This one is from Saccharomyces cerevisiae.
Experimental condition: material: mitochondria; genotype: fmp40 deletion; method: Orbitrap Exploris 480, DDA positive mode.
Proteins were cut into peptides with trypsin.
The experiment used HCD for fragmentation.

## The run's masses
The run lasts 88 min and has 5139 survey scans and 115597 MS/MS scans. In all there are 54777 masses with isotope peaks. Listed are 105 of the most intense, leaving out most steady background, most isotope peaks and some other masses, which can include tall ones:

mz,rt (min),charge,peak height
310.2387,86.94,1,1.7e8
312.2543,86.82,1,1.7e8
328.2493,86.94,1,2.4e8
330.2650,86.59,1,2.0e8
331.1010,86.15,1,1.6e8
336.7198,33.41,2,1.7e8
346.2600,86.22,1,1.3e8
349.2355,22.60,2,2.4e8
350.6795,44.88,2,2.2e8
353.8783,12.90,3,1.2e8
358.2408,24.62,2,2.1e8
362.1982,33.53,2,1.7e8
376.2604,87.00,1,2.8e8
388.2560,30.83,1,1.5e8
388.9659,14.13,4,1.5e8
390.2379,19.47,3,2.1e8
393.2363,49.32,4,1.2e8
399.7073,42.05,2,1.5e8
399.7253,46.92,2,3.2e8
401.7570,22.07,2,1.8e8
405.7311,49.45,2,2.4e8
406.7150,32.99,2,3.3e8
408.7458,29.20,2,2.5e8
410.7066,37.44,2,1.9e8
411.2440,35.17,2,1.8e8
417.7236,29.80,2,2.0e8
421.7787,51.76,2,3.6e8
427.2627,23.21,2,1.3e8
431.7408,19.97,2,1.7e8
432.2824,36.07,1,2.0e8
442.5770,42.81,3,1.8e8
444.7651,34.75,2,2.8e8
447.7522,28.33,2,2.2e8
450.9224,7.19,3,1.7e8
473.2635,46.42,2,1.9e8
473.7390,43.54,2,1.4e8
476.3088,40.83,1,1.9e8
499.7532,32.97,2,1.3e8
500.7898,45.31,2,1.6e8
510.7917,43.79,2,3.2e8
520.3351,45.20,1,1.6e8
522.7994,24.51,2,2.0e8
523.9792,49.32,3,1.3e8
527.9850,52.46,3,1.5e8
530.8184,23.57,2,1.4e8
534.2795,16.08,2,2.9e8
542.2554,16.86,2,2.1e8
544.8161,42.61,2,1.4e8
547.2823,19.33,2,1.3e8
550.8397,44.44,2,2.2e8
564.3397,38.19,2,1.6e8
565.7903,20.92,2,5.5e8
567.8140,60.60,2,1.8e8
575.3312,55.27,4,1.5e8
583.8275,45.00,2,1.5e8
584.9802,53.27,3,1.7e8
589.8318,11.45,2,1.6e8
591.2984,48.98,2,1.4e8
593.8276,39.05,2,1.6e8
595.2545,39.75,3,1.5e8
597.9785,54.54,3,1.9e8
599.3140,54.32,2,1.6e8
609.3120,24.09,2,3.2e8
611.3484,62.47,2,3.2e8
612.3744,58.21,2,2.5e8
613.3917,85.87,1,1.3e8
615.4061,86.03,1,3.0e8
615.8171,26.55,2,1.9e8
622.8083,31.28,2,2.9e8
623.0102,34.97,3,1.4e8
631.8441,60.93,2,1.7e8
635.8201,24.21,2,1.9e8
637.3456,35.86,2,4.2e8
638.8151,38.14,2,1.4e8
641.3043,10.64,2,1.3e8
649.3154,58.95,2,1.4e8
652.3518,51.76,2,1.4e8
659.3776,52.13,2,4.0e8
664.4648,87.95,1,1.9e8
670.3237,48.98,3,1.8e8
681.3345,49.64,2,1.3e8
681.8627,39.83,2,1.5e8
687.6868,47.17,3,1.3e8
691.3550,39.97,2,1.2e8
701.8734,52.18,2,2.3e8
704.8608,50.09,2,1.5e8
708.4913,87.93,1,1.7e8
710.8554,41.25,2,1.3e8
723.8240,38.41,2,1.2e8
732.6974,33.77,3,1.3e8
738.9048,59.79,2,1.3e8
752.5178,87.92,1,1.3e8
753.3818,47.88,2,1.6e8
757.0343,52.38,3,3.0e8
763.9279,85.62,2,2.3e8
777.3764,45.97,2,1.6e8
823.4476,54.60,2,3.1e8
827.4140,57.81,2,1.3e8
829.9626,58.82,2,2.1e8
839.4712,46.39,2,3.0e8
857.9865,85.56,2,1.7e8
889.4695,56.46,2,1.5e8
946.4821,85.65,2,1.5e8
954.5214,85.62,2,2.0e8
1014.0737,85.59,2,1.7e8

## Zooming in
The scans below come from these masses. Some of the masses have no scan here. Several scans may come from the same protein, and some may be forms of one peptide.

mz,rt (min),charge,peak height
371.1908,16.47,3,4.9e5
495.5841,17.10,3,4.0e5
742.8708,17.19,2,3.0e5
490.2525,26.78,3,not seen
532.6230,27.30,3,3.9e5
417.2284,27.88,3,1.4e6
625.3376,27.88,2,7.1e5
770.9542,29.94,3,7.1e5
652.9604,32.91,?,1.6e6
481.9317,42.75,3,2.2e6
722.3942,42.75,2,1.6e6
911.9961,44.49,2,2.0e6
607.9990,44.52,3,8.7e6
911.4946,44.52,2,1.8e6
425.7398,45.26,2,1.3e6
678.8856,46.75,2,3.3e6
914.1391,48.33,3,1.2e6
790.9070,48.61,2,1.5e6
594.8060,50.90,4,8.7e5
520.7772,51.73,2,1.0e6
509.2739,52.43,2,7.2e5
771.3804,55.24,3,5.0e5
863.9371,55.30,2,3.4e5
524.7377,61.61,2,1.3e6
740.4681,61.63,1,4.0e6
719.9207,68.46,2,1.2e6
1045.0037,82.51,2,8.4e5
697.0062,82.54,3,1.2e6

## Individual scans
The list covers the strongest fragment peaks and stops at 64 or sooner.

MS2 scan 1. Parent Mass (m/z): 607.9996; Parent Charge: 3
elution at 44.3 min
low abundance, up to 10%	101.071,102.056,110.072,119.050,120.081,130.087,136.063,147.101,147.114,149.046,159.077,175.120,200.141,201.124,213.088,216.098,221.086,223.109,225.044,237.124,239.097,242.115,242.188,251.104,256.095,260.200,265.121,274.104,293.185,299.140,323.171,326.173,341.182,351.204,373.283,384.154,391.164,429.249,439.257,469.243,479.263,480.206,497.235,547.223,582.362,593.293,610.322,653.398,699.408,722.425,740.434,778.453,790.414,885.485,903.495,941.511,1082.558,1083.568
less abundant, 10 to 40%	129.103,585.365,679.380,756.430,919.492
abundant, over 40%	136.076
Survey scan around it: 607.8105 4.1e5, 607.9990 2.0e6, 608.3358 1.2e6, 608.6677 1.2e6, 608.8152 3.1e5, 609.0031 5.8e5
Fragment matches: y1-H2O = 129.103 | y1-NH3 = 130.087 | immonium Y = 136.076 | y1 = 147.114 | int. AS = 159.077 | int. PD = 213.088 | int. SY-CO = 223.109 | int. GPS = 242.115 | b2 = 242.188 | int. SY = 251.104 | y2 = 260.200 | y5++ = 293.185 | int. PDI = 326.173 | int. GPSV = 341.182 | y3 = 373.283 | int. GNPD = 384.154 | int. PDIL = 439.257 | b6 = 582.362 | y5 = 585.365 | b7 = 653.398 | y6 = 699.408 | b8-H2O = 722.425 | b8 = 740.434 | y7 = 756.430 | b9-H2O = 885.485 | b9 = 903.495 | y8 = 919.492 | y9 = 1082.558 | y9 M+1 = 1083.568
Assignment: LKGPSVASYYGNPDILK (high, 99%)

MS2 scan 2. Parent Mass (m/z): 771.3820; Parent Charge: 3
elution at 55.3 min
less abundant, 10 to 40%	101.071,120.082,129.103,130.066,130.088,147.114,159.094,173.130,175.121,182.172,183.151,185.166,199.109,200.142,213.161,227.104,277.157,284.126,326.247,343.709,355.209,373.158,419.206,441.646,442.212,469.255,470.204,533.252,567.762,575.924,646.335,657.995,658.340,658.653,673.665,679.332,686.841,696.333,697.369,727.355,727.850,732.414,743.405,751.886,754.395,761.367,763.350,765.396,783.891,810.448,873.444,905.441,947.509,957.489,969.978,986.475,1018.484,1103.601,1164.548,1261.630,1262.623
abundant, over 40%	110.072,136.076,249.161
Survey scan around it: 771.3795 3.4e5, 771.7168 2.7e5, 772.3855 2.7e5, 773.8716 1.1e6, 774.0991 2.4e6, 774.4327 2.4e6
Fragment matches: immonium Q = 101.071 | immonium H = 110.072 | immonium Y = 136.076 | immonium W = 159.094 | y1 = 175.121 | a2 = 249.161 | b2 = 277.157 | int. PEG = 284.126 | y3-CH4SO = 355.209 | y3 = 419.206 | y4-CH4SO = 469.255 | int. PEGW = 470.204 | y4 = 533.252 | y5 = 646.335 | y17+++ = 679.332 | y6-CH4SO = 697.369 | y12++ = 727.355 | y6 = 761.367 | y13++ = 783.891 | y7-CH4SO = 810.448 | y15-CH4SO++ = 873.444 | y15++ = 905.441 | y8-CH4SO = 947.509 | y16++ = 969.978 | y17++ = 1018.484 | y11-CH4SO = 1261.630 | y11-CH4SO M+1 = 1262.623
Assignment: YIPEGWLQGQEHIDINPM[Oxidation]R (high, 99%)

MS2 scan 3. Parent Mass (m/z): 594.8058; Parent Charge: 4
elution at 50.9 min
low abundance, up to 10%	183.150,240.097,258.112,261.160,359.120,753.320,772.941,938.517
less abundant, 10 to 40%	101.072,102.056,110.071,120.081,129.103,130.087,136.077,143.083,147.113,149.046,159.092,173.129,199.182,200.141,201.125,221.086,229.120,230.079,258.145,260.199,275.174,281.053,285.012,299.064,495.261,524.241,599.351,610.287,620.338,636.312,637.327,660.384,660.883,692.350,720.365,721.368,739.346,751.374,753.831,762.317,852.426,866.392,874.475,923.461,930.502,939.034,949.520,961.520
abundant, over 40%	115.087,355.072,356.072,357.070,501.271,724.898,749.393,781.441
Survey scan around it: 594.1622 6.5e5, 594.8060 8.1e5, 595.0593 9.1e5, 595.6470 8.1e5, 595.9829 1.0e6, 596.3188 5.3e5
Fragment matches: immonium Q = 101.072 | immonium E = 102.056 | immonium H = 110.071 | a2 = 115.087 | y1-H2O = 129.103 | y1-NH3 = 130.087 | b2 = 143.083 | y1 = 147.113 | immonium W = 159.092 | b3-H2O = 240.097 | b3 = 258.112 | y2-NH3 = 258.145 | y2 = 275.174 | int. DNE = 359.120 | y4 = 501.271 | y11++ = 660.384 | y11++ M+1 = 660.883 | y6-H2O = 721.368 | y12++ = 724.898 | y13-NH3++ = 772.941 | y13++ = 781.441 | y14++ = 874.475 | y15++ = 938.517 | y8 = 949.520
Assignment: AADNEQWLETLRPITHPEQK (high, 99%)

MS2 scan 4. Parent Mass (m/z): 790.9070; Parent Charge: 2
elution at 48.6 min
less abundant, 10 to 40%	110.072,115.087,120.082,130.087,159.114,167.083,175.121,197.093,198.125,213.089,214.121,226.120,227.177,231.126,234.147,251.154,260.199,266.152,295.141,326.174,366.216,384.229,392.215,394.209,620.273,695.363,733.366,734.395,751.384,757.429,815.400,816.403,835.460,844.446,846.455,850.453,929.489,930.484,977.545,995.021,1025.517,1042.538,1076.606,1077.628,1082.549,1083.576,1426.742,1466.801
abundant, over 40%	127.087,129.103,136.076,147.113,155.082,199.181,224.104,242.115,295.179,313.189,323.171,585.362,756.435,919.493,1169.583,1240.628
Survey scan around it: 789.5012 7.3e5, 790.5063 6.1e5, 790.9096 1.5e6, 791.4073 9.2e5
Against scan 1, this peptide measures about 241.18 Da lighter. The peaks in common include that scan's y1, y2, y5, y7, y8 and y9.
Fragment matches: a2 = 127.087 | y1-H2O = 129.103 | y1-NH3 = 130.087 | immonium Y = 136.076 | y1 = 147.113 | b2 = 155.082 | int. IL-CO = 199.181 | int. PD = 213.089 | a3 = 214.121 | b3-H2O = 224.104 | int. IL = 227.177 | b3 = 242.115 | y2 = 260.199 | b4-H2O = 323.171 | int. PDI = 326.174 | b5-H2O = 394.209 | y5 = 585.362 | y7 = 756.435 | y8 = 919.493 | y9 = 1082.549 | y10 = 1169.583 | y11 = 1240.628 | y13 = 1426.742
Assignment: GPSVASYYGNPDILK (high, 99%)

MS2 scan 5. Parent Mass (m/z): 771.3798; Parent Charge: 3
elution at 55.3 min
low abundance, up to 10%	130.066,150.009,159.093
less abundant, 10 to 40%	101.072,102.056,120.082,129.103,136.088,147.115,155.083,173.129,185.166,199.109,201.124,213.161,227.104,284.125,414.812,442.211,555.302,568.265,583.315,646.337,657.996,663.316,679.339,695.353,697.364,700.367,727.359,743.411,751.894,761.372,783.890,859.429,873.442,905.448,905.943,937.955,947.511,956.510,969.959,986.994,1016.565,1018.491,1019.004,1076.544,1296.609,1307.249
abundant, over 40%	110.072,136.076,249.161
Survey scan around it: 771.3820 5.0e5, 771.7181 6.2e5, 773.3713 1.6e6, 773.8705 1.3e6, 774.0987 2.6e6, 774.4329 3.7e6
Same precursor as scan 2 and at about the same time. Recurring here: scan 2's y5, y6, y12++, y13++, y15++, y16++ and y17++.
Fragment matches: immonium Q = 101.072 | immonium E = 102.056 | immonium H = 110.072 | immonium Y = 136.076 | immonium W = 159.093 | a2 = 249.161 | int. PEG = 284.125 | y5 = 646.337 | y11++ = 663.316 | y12-CH4SO++ = 695.353 | y6-CH4SO = 697.364 | y12++ = 727.359 | y13-CH4SO++ = 751.894 | y6 = 761.372 | y13++ = 783.890 | b7 = 859.429 | y15-CH4SO++ = 873.442 | y15++ = 905.448 | y15++ M+1 = 905.943 | y8-CH4SO = 947.511 | y16++ = 969.959 | b17-H2O++ = 986.994 | y17++ = 1018.491
Assignment: YIPEGWLQGQEHIDINPM[Oxidation]R (fairly high, 90%)

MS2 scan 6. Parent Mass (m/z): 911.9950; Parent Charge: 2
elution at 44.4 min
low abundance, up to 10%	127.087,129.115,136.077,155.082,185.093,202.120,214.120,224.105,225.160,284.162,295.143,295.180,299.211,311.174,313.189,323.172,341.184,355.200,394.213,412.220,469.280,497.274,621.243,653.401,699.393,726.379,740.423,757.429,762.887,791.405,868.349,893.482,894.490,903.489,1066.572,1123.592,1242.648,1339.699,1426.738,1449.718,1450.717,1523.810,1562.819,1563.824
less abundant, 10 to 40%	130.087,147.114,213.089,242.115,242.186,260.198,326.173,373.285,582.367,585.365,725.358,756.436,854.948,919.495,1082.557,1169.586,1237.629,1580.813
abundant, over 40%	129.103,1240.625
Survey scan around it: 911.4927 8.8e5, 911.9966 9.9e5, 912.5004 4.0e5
Fragment matches: int. GP-CO = 127.087 | y1-H2O = 129.103 | y1-NH3 = 130.087 | immonium Y = 136.077 | y1 = 147.114 | int. GP = 155.082 | int. PS = 185.093 | int. PD = 213.089 | int. GPS-H2O = 224.105 | b2-NH3 = 225.160 | int. GPS = 242.115 | b2 = 242.186 | y2 = 260.198 | int. PSV = 284.162 | b3 = 299.211 | int. PDI = 326.173 | int. GPSV = 341.184 | int. PSVA = 355.200 | y3 = 373.285 | b6 = 582.367 | y5 = 585.365 | b7 = 653.401 | y6 = 699.393 | b14++ = 725.358 | b8 = 740.423 | y7 = 756.436 | y16++ = 854.948 | b9 = 903.489 | y8 = 919.495 | b10 = 1066.572 | y9 = 1082.557 | b11 = 1123.592 | y10 = 1169.586 | b12 = 1237.629 | y11 = 1240.625 | y12 = 1339.699 | y13 = 1426.738 | b14 = 1449.718 | b14 M+1 = 1450.717 | y14 = 1523.810 | b15 = 1562.819 | b15 M+1 = 1563.824 | y15 = 1580.813
Assignment: LKGPSVASYYGNPDILK as its M+1 isotope (high, 99%)

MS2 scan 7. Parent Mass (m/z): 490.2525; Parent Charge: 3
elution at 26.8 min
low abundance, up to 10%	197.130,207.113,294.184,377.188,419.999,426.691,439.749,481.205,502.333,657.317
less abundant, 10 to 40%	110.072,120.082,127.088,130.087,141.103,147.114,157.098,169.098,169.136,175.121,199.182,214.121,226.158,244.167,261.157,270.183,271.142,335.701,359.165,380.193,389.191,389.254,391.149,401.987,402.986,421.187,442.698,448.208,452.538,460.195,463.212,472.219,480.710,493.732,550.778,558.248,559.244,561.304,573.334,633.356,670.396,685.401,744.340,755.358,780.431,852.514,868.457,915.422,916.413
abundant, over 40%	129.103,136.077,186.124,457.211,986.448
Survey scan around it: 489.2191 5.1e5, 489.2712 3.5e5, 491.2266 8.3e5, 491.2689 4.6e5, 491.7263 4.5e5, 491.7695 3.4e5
Fragment matches: immonium H = 110.072 | y1 = 175.121 | a2 = 186.124 | b2 = 214.121 | int. GVL = 270.183 | b3 = 271.142 | y3 = 421.187 | y9++ = 493.732 | y4 = 558.248 | y5 = 657.317 | y6 = 744.340 | y8 = 915.422 | y9 = 986.448
Assignment: NVGVLAGNSVHMDR (high, 99%)

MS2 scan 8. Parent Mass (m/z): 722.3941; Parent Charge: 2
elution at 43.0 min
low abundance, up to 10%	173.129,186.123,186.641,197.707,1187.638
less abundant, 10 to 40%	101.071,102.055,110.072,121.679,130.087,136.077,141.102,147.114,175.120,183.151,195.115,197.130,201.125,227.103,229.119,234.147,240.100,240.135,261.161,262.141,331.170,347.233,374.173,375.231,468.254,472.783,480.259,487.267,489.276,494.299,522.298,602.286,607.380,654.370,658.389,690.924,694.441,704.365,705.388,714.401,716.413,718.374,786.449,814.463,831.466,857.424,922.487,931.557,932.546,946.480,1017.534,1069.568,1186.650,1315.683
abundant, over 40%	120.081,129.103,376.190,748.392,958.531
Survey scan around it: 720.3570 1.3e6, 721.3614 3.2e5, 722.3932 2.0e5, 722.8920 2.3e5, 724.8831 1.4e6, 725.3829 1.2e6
Fragment matches: immonium E = 102.055 | immonium F = 120.081 | y1-H2O = 129.103 | y1-NH3 = 130.087 | y1 = 147.114 | b2-H2O = 240.135 | y2 = 262.141 | int. PEF = 374.173 | y3 = 375.231 | int. FID = 376.190 | b4-H2O = 468.254 | y4 = 522.298 | int. PEFID = 602.286 | y6 = 748.392 | b8 = 922.487 | y8 = 958.531 | b9 = 1069.568 | y10 = 1186.650 | y11 = 1315.683
Assignment: KEVEPIPEFIDK (high, 99%)

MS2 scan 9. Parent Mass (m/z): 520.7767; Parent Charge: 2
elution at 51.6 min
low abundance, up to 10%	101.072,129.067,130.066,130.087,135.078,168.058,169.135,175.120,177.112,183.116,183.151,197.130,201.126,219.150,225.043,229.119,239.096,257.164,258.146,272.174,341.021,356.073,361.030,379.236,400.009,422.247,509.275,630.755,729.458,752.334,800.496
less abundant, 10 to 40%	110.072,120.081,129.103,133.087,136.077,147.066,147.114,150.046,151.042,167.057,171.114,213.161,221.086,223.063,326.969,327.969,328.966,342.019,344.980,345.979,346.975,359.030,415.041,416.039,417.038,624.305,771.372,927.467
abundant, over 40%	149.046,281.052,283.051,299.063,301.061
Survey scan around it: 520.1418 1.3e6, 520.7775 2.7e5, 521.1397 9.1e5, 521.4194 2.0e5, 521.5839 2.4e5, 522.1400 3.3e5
Fragment matches: immonium Q = 101.072 | immonium F = 120.081 | y1-H2O = 129.103 | y1-NH3 = 130.087 | y1 = 147.114 | b2 = 171.114 | y2-H2O = 257.164 | y2-NH3 = 258.146 | y3 = 422.247 | y4 = 509.275 | y5 = 624.305 | y6 = 771.372 | y8 = 927.467
Assignment: LGVFDSFQK (fairly high, 90%)

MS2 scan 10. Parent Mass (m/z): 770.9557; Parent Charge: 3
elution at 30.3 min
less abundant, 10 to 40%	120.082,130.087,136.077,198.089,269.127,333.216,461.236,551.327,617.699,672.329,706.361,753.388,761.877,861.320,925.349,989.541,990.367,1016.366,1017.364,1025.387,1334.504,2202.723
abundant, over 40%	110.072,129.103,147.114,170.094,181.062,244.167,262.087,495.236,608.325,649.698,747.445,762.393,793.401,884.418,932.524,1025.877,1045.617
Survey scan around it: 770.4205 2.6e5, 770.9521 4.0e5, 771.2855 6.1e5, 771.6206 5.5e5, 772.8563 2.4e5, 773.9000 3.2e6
Fragment matches: no ion series assigned
Assignment: no reliable match

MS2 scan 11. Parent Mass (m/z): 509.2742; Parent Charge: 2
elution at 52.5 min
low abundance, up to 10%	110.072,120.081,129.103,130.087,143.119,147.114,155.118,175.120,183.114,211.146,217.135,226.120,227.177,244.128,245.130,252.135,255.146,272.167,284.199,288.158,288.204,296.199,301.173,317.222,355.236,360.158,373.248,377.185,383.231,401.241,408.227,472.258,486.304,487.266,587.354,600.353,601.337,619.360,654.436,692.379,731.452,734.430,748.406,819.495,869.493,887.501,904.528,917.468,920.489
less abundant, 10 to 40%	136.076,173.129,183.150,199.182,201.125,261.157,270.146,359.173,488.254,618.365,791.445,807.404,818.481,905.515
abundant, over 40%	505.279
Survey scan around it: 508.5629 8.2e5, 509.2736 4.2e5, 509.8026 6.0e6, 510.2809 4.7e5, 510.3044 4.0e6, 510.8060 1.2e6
Fragment matches: immonium F = 120.081 | y1 = 175.120 | a2 = 183.150 | b2 = 211.146 | y2 = 288.204 | y5 = 692.379 | y6 = 807.404 | y7 = 920.489
Assignment: PLDQFEIR (medium, 70%)

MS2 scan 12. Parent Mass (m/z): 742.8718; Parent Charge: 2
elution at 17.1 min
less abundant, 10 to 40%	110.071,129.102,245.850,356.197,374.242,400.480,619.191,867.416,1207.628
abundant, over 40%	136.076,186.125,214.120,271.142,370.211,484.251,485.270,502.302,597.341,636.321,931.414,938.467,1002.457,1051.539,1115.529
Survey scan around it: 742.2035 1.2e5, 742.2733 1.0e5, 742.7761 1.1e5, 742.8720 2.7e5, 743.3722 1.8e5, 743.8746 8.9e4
Compared with scan 7, this peptide measures about 15.99 Da heavier. The peaks in common include scan 7's b2 and b3. Moved by the same mass: scan 7's y8 to 931.414, y9 to 1002.457.
Fragment matches: immonium H = 110.071 | a2 = 186.125 | b2 = 214.120 | b3 = 271.142 | int. LAGN = 356.197 | b4 = 370.211 | y12++ = 636.321 | y8-CH4SO = 867.416 | y8 = 931.414 | y9 = 1002.457 | y10-CH4SO = 1051.539 | y10 = 1115.529 | y12-CH4SO = 1207.628
Assignment: NVGVLAGNSVHM[Oxidation]DR (fairly high, 90%)

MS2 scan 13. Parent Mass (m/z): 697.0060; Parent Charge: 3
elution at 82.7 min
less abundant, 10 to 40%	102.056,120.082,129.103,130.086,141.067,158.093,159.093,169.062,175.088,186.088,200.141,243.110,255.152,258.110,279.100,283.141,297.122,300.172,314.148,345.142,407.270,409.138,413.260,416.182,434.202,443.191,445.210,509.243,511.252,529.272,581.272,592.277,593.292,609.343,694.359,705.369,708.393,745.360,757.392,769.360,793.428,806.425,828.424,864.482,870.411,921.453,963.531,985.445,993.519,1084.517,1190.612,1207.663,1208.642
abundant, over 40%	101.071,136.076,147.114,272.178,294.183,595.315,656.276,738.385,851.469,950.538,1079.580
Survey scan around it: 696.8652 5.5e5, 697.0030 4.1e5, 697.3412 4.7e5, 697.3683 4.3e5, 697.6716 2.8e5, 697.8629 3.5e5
Fragment matches: immonium Q = 101.071 | immonium E = 102.056 | y1-H2O = 129.103 | y1-NH3 = 130.086 | immonium Y = 136.076 | y1 = 147.114 | immonium W = 159.093 | a2 = 272.178 | b2 = 300.172 | int. SQE = 345.142 | b3 = 413.260 | int. SQEA = 416.182 | y4 = 509.243 | y5-CH4SO = 592.277 | y5 = 656.276 | b6 = 757.392 | y6 = 769.360 | b7 = 828.424 | y7 = 870.411 | y8 = 985.445
Assignment: WLISQEAIYDTIM[Oxidation]NM[Oxidation]TK (high, 99%)

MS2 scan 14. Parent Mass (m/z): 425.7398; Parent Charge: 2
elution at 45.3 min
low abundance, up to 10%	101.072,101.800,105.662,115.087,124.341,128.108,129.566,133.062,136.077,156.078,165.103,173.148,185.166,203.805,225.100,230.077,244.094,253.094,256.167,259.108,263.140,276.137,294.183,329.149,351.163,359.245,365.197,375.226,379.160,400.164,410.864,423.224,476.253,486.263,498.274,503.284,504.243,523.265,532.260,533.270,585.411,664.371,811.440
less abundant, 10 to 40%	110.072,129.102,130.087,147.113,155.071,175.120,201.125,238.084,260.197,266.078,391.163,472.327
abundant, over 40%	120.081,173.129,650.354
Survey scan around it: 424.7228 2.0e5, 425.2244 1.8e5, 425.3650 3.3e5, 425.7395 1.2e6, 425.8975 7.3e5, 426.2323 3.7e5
Fragment matches: immonium Q = 101.072 | immonium F = 120.081 | y1-H2O = 129.102 | y1-NH3 = 130.087 | y1 = 147.113 | a2 = 173.129 | b2 = 201.125 | int. QD = 244.094 | y2 = 260.197 | int. FQ = 276.137 | y3 = 375.226 | int. FQD = 391.163 | b4 = 476.253 | y4-NH3 = 486.263 | y4 = 503.284 | y5 = 650.354
Assignment: SIFQDLK (high, 99%)

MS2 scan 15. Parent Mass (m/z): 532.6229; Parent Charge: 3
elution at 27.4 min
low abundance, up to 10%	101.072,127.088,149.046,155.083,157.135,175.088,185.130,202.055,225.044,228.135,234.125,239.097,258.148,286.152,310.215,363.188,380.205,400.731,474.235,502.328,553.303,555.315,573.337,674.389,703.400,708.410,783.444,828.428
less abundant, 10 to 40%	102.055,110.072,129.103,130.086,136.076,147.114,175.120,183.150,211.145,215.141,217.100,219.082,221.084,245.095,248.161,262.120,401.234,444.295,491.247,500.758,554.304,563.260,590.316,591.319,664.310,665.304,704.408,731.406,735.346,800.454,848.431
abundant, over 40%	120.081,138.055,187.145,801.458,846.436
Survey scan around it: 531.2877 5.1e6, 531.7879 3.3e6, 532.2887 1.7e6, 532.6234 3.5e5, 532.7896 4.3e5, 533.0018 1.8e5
Fragment matches: immonium E = 102.055 | immonium H = 110.072 | y1-H2O = 129.103 | y1-NH3 = 130.086 | y1 = 147.114 | y2-H2O = 258.148 | b4 = 380.205 | y4 = 502.328
Assignment: KGGHIDEENILLEK as its M+1 isotope (low, 60%)

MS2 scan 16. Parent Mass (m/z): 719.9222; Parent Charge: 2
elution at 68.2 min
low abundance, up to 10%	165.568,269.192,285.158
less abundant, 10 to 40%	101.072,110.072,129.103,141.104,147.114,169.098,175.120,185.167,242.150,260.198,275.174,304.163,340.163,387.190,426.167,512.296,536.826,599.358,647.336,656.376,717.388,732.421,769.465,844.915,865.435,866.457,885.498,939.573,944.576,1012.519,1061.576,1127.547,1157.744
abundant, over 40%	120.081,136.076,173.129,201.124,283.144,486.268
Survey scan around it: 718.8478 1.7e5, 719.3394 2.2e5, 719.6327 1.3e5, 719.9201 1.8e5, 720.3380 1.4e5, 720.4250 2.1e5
Fragment matches: y1-H2O = 129.103 | y1 = 147.114 | a2 = 173.129 | b2 = 201.124 | y3 = 275.174 | int. PNA = 283.144 | int. PNAG = 340.163 | b4 = 387.190 | y5 = 486.268 | y6 = 599.358 | y7 = 656.376 | y8 = 769.465 | y10 = 939.573
Assignment: SIADLGLIGLPNAGK (high, 99%)

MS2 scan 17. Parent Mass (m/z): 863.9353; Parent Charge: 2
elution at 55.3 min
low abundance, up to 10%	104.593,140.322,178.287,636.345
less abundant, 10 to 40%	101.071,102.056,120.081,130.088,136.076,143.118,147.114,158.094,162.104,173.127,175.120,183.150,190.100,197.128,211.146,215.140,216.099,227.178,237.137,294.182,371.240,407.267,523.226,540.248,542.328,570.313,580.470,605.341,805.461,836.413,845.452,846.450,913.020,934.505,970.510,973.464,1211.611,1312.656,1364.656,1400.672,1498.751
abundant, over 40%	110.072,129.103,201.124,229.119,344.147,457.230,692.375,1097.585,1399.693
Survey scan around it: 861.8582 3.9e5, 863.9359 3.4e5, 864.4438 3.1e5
Fragment matches: immonium E = 102.056 | immonium F = 120.081 | immonium Y = 136.076 | y1-NH3 = 158.094 | y1 = 175.120 | a2 = 201.124 | b2 = 229.119 | y3 = 371.240 | y5 = 605.341 | y6 = 692.375 | y7 = 805.461 | y8 = 934.505 | y10 = 1211.611 | y11 = 1312.656 | y12 = 1399.693 | y13 = 1498.751
Assignment: VEVSTNYEISFSPVR (fairly high, 90%)

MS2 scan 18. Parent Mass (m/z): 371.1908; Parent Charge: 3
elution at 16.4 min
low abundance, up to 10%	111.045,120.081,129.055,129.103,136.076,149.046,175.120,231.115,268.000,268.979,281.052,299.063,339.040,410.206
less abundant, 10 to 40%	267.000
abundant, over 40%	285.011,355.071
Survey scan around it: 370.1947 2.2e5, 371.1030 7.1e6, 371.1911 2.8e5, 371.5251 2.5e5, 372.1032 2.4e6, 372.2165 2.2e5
Fragment matches: immonium F = 120.081 | y1 = 175.120 | y6-NH3++ = 410.206
Assignment: QFQEEFKR (low, 60%)

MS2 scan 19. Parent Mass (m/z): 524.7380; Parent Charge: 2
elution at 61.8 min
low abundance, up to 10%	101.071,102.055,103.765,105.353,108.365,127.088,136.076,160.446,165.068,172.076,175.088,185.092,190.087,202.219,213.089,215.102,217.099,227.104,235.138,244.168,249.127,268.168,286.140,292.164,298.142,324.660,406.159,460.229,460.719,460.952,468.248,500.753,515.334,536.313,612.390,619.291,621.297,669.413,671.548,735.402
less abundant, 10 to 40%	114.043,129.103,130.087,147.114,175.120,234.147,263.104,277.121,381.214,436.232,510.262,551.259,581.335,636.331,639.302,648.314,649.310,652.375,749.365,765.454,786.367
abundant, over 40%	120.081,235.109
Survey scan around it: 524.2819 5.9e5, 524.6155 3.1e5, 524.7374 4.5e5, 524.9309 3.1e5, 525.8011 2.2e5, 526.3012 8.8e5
Fragment matches: immonium E = 102.055 | immonium F = 120.081 | y1-H2O = 129.103 | y1-NH3 = 130.087 | y1 = 147.114 | y2 = 234.147 | a2 = 235.109 | b2 = 263.104 | y3 = 381.214 | y4 = 510.262 | y5-H2O = 621.297 | y5 = 639.302 | y6 = 786.367
Assignment: DFFEEFSK (high, 99%)

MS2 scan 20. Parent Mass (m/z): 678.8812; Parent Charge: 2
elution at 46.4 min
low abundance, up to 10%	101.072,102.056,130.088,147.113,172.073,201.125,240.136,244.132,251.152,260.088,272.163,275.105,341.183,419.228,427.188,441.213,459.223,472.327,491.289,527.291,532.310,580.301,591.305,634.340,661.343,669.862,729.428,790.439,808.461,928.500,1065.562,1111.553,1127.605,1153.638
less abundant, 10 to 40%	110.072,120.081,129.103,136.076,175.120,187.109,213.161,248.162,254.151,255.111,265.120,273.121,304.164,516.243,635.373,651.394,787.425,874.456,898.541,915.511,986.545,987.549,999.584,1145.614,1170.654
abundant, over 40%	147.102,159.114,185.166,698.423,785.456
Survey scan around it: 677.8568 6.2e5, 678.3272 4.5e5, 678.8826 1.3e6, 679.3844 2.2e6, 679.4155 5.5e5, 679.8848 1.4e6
Fragment matches: immonium E = 102.056 | a2 = 159.114 | y1 = 175.120 | b2 = 187.109 | b3 = 244.132 | int. GNT-H2O = 255.111 | int. GNT = 273.121 | b5-H2O = 441.213 | b5 = 459.223 | y4 = 472.327 | y9-H2O++ = 491.289 | y6 = 698.423 | y7 = 785.456 | y8 = 898.541 | y9 = 999.584 | y11-NH3 = 1153.638 | y11 = 1170.654
Assignment: SVGNTISPEAIIR (high, 99%)
Probably mixed in: EYGAEYLINASK, charge 2, m/z 679.34; its peaks: y1 = 147.113 | y4 = 419.228 | y5 = 532.310 | y7 = 808.461 | y10 = 1065.562

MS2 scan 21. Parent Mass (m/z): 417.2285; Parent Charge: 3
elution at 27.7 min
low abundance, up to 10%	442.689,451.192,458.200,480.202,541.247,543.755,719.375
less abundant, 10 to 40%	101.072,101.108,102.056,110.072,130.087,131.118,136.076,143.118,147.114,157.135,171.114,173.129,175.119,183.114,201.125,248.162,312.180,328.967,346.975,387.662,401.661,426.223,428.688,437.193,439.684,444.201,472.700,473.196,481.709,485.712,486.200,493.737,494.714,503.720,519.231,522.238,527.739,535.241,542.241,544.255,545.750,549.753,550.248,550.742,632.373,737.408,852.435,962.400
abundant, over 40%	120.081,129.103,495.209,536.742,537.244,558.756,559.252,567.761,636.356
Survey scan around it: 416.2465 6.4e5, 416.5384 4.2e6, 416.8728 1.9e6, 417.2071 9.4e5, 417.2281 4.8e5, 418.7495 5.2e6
Fragment matches: immonium H = 110.072 | a2 = 143.118 | b2 = 171.114 | y1 = 175.119 | y3 = 426.223 | y5 = 636.356 | y6 = 737.408 | y7 = 852.435
Assignment: LGLNDTPLHNR (fairly high, 90%)

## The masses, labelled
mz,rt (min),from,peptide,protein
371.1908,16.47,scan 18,QFQEEFKR (uncertain),"ISM1, if the peptide is right"
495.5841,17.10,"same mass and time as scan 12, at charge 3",NVGVLAGNSVHM[Oxidation]DR,REX2
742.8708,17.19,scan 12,NVGVLAGNSVHM[Oxidation]DR,REX2
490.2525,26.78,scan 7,NVGVLAGNSVHMDR,REX2
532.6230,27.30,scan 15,KGGHIDEENILLEK as its M+1 isotope (uncertain),"SEN2, if the peptide is right"
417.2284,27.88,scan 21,LGLNDTPLHNR,SEN2
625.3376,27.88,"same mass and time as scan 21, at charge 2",LGLNDTPLHNR,SEN2
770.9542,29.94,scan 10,not assigned,-
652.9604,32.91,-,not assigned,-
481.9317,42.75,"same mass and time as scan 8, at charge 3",KEVEPIPEFIDK,VAS1
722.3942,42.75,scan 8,KEVEPIPEFIDK,VAS1
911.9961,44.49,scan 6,LKGPSVASYYGNPDILK as its M+1 isotope,RSM27
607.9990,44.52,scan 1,LKGPSVASYYGNPDILK,RSM27
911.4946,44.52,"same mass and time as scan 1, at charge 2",LKGPSVASYYGNPDILK,RSM27
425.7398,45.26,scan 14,SIFQDLK,TRZ1
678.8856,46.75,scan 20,SVGNTISPEAIIR,ISM1
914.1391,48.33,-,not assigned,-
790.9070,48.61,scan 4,GPSVASYYGNPDILK,RSM27
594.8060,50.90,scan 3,AADNEQWLETLRPITHPEQK,MTG2
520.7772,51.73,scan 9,LGVFDSFQK,TRZ1
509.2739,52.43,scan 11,PLDQFEIR (uncertain),"ATP6, if the peptide is right"
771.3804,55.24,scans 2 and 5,YIPEGWLQGQEHIDINPM[Oxidation]R,ISM1
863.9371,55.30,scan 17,VEVSTNYEISFSPVR,TRZ1
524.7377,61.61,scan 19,DFFEEFSK,ISM1
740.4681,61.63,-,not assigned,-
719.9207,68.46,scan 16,SIADLGLIGLPNAGK,MTG2
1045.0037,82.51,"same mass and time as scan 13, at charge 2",WLISQEAIYDTIM[Oxidation]NM[Oxidation]TK,ATP6
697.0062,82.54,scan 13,WLISQEAIYDTIM[Oxidation]NM[Oxidation]TK,ATP6

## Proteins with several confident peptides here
- Scans 1, 4 and 6: 2 peptides of Small ribosomal subunit protein mS33 (RSM27, P53305). These scans cover residues 39-55 of its 110 residues.
- Scans 2, 5, 19 and 20: 3 peptides of Isoleucine--tRNA ligase, mitochondrial (ISM1, P48526). These scans cover residues 64-71, 672-684 and 850-868 of its 1002 residues. Scan 18 may belong here too.
- Scans 3 and 16: 2 peptides of GTPase MTG2, mitochondrial (MTG2, P38860). These scans cover residues 34-53 and 338-352 of its 518 residues.
- Scans 9, 14 and 17: 3 peptides of Ribonuclease Z (TRZ1, P36159). These scans cover residues 143-151, 190-204 and 528-534 of its 838 residues.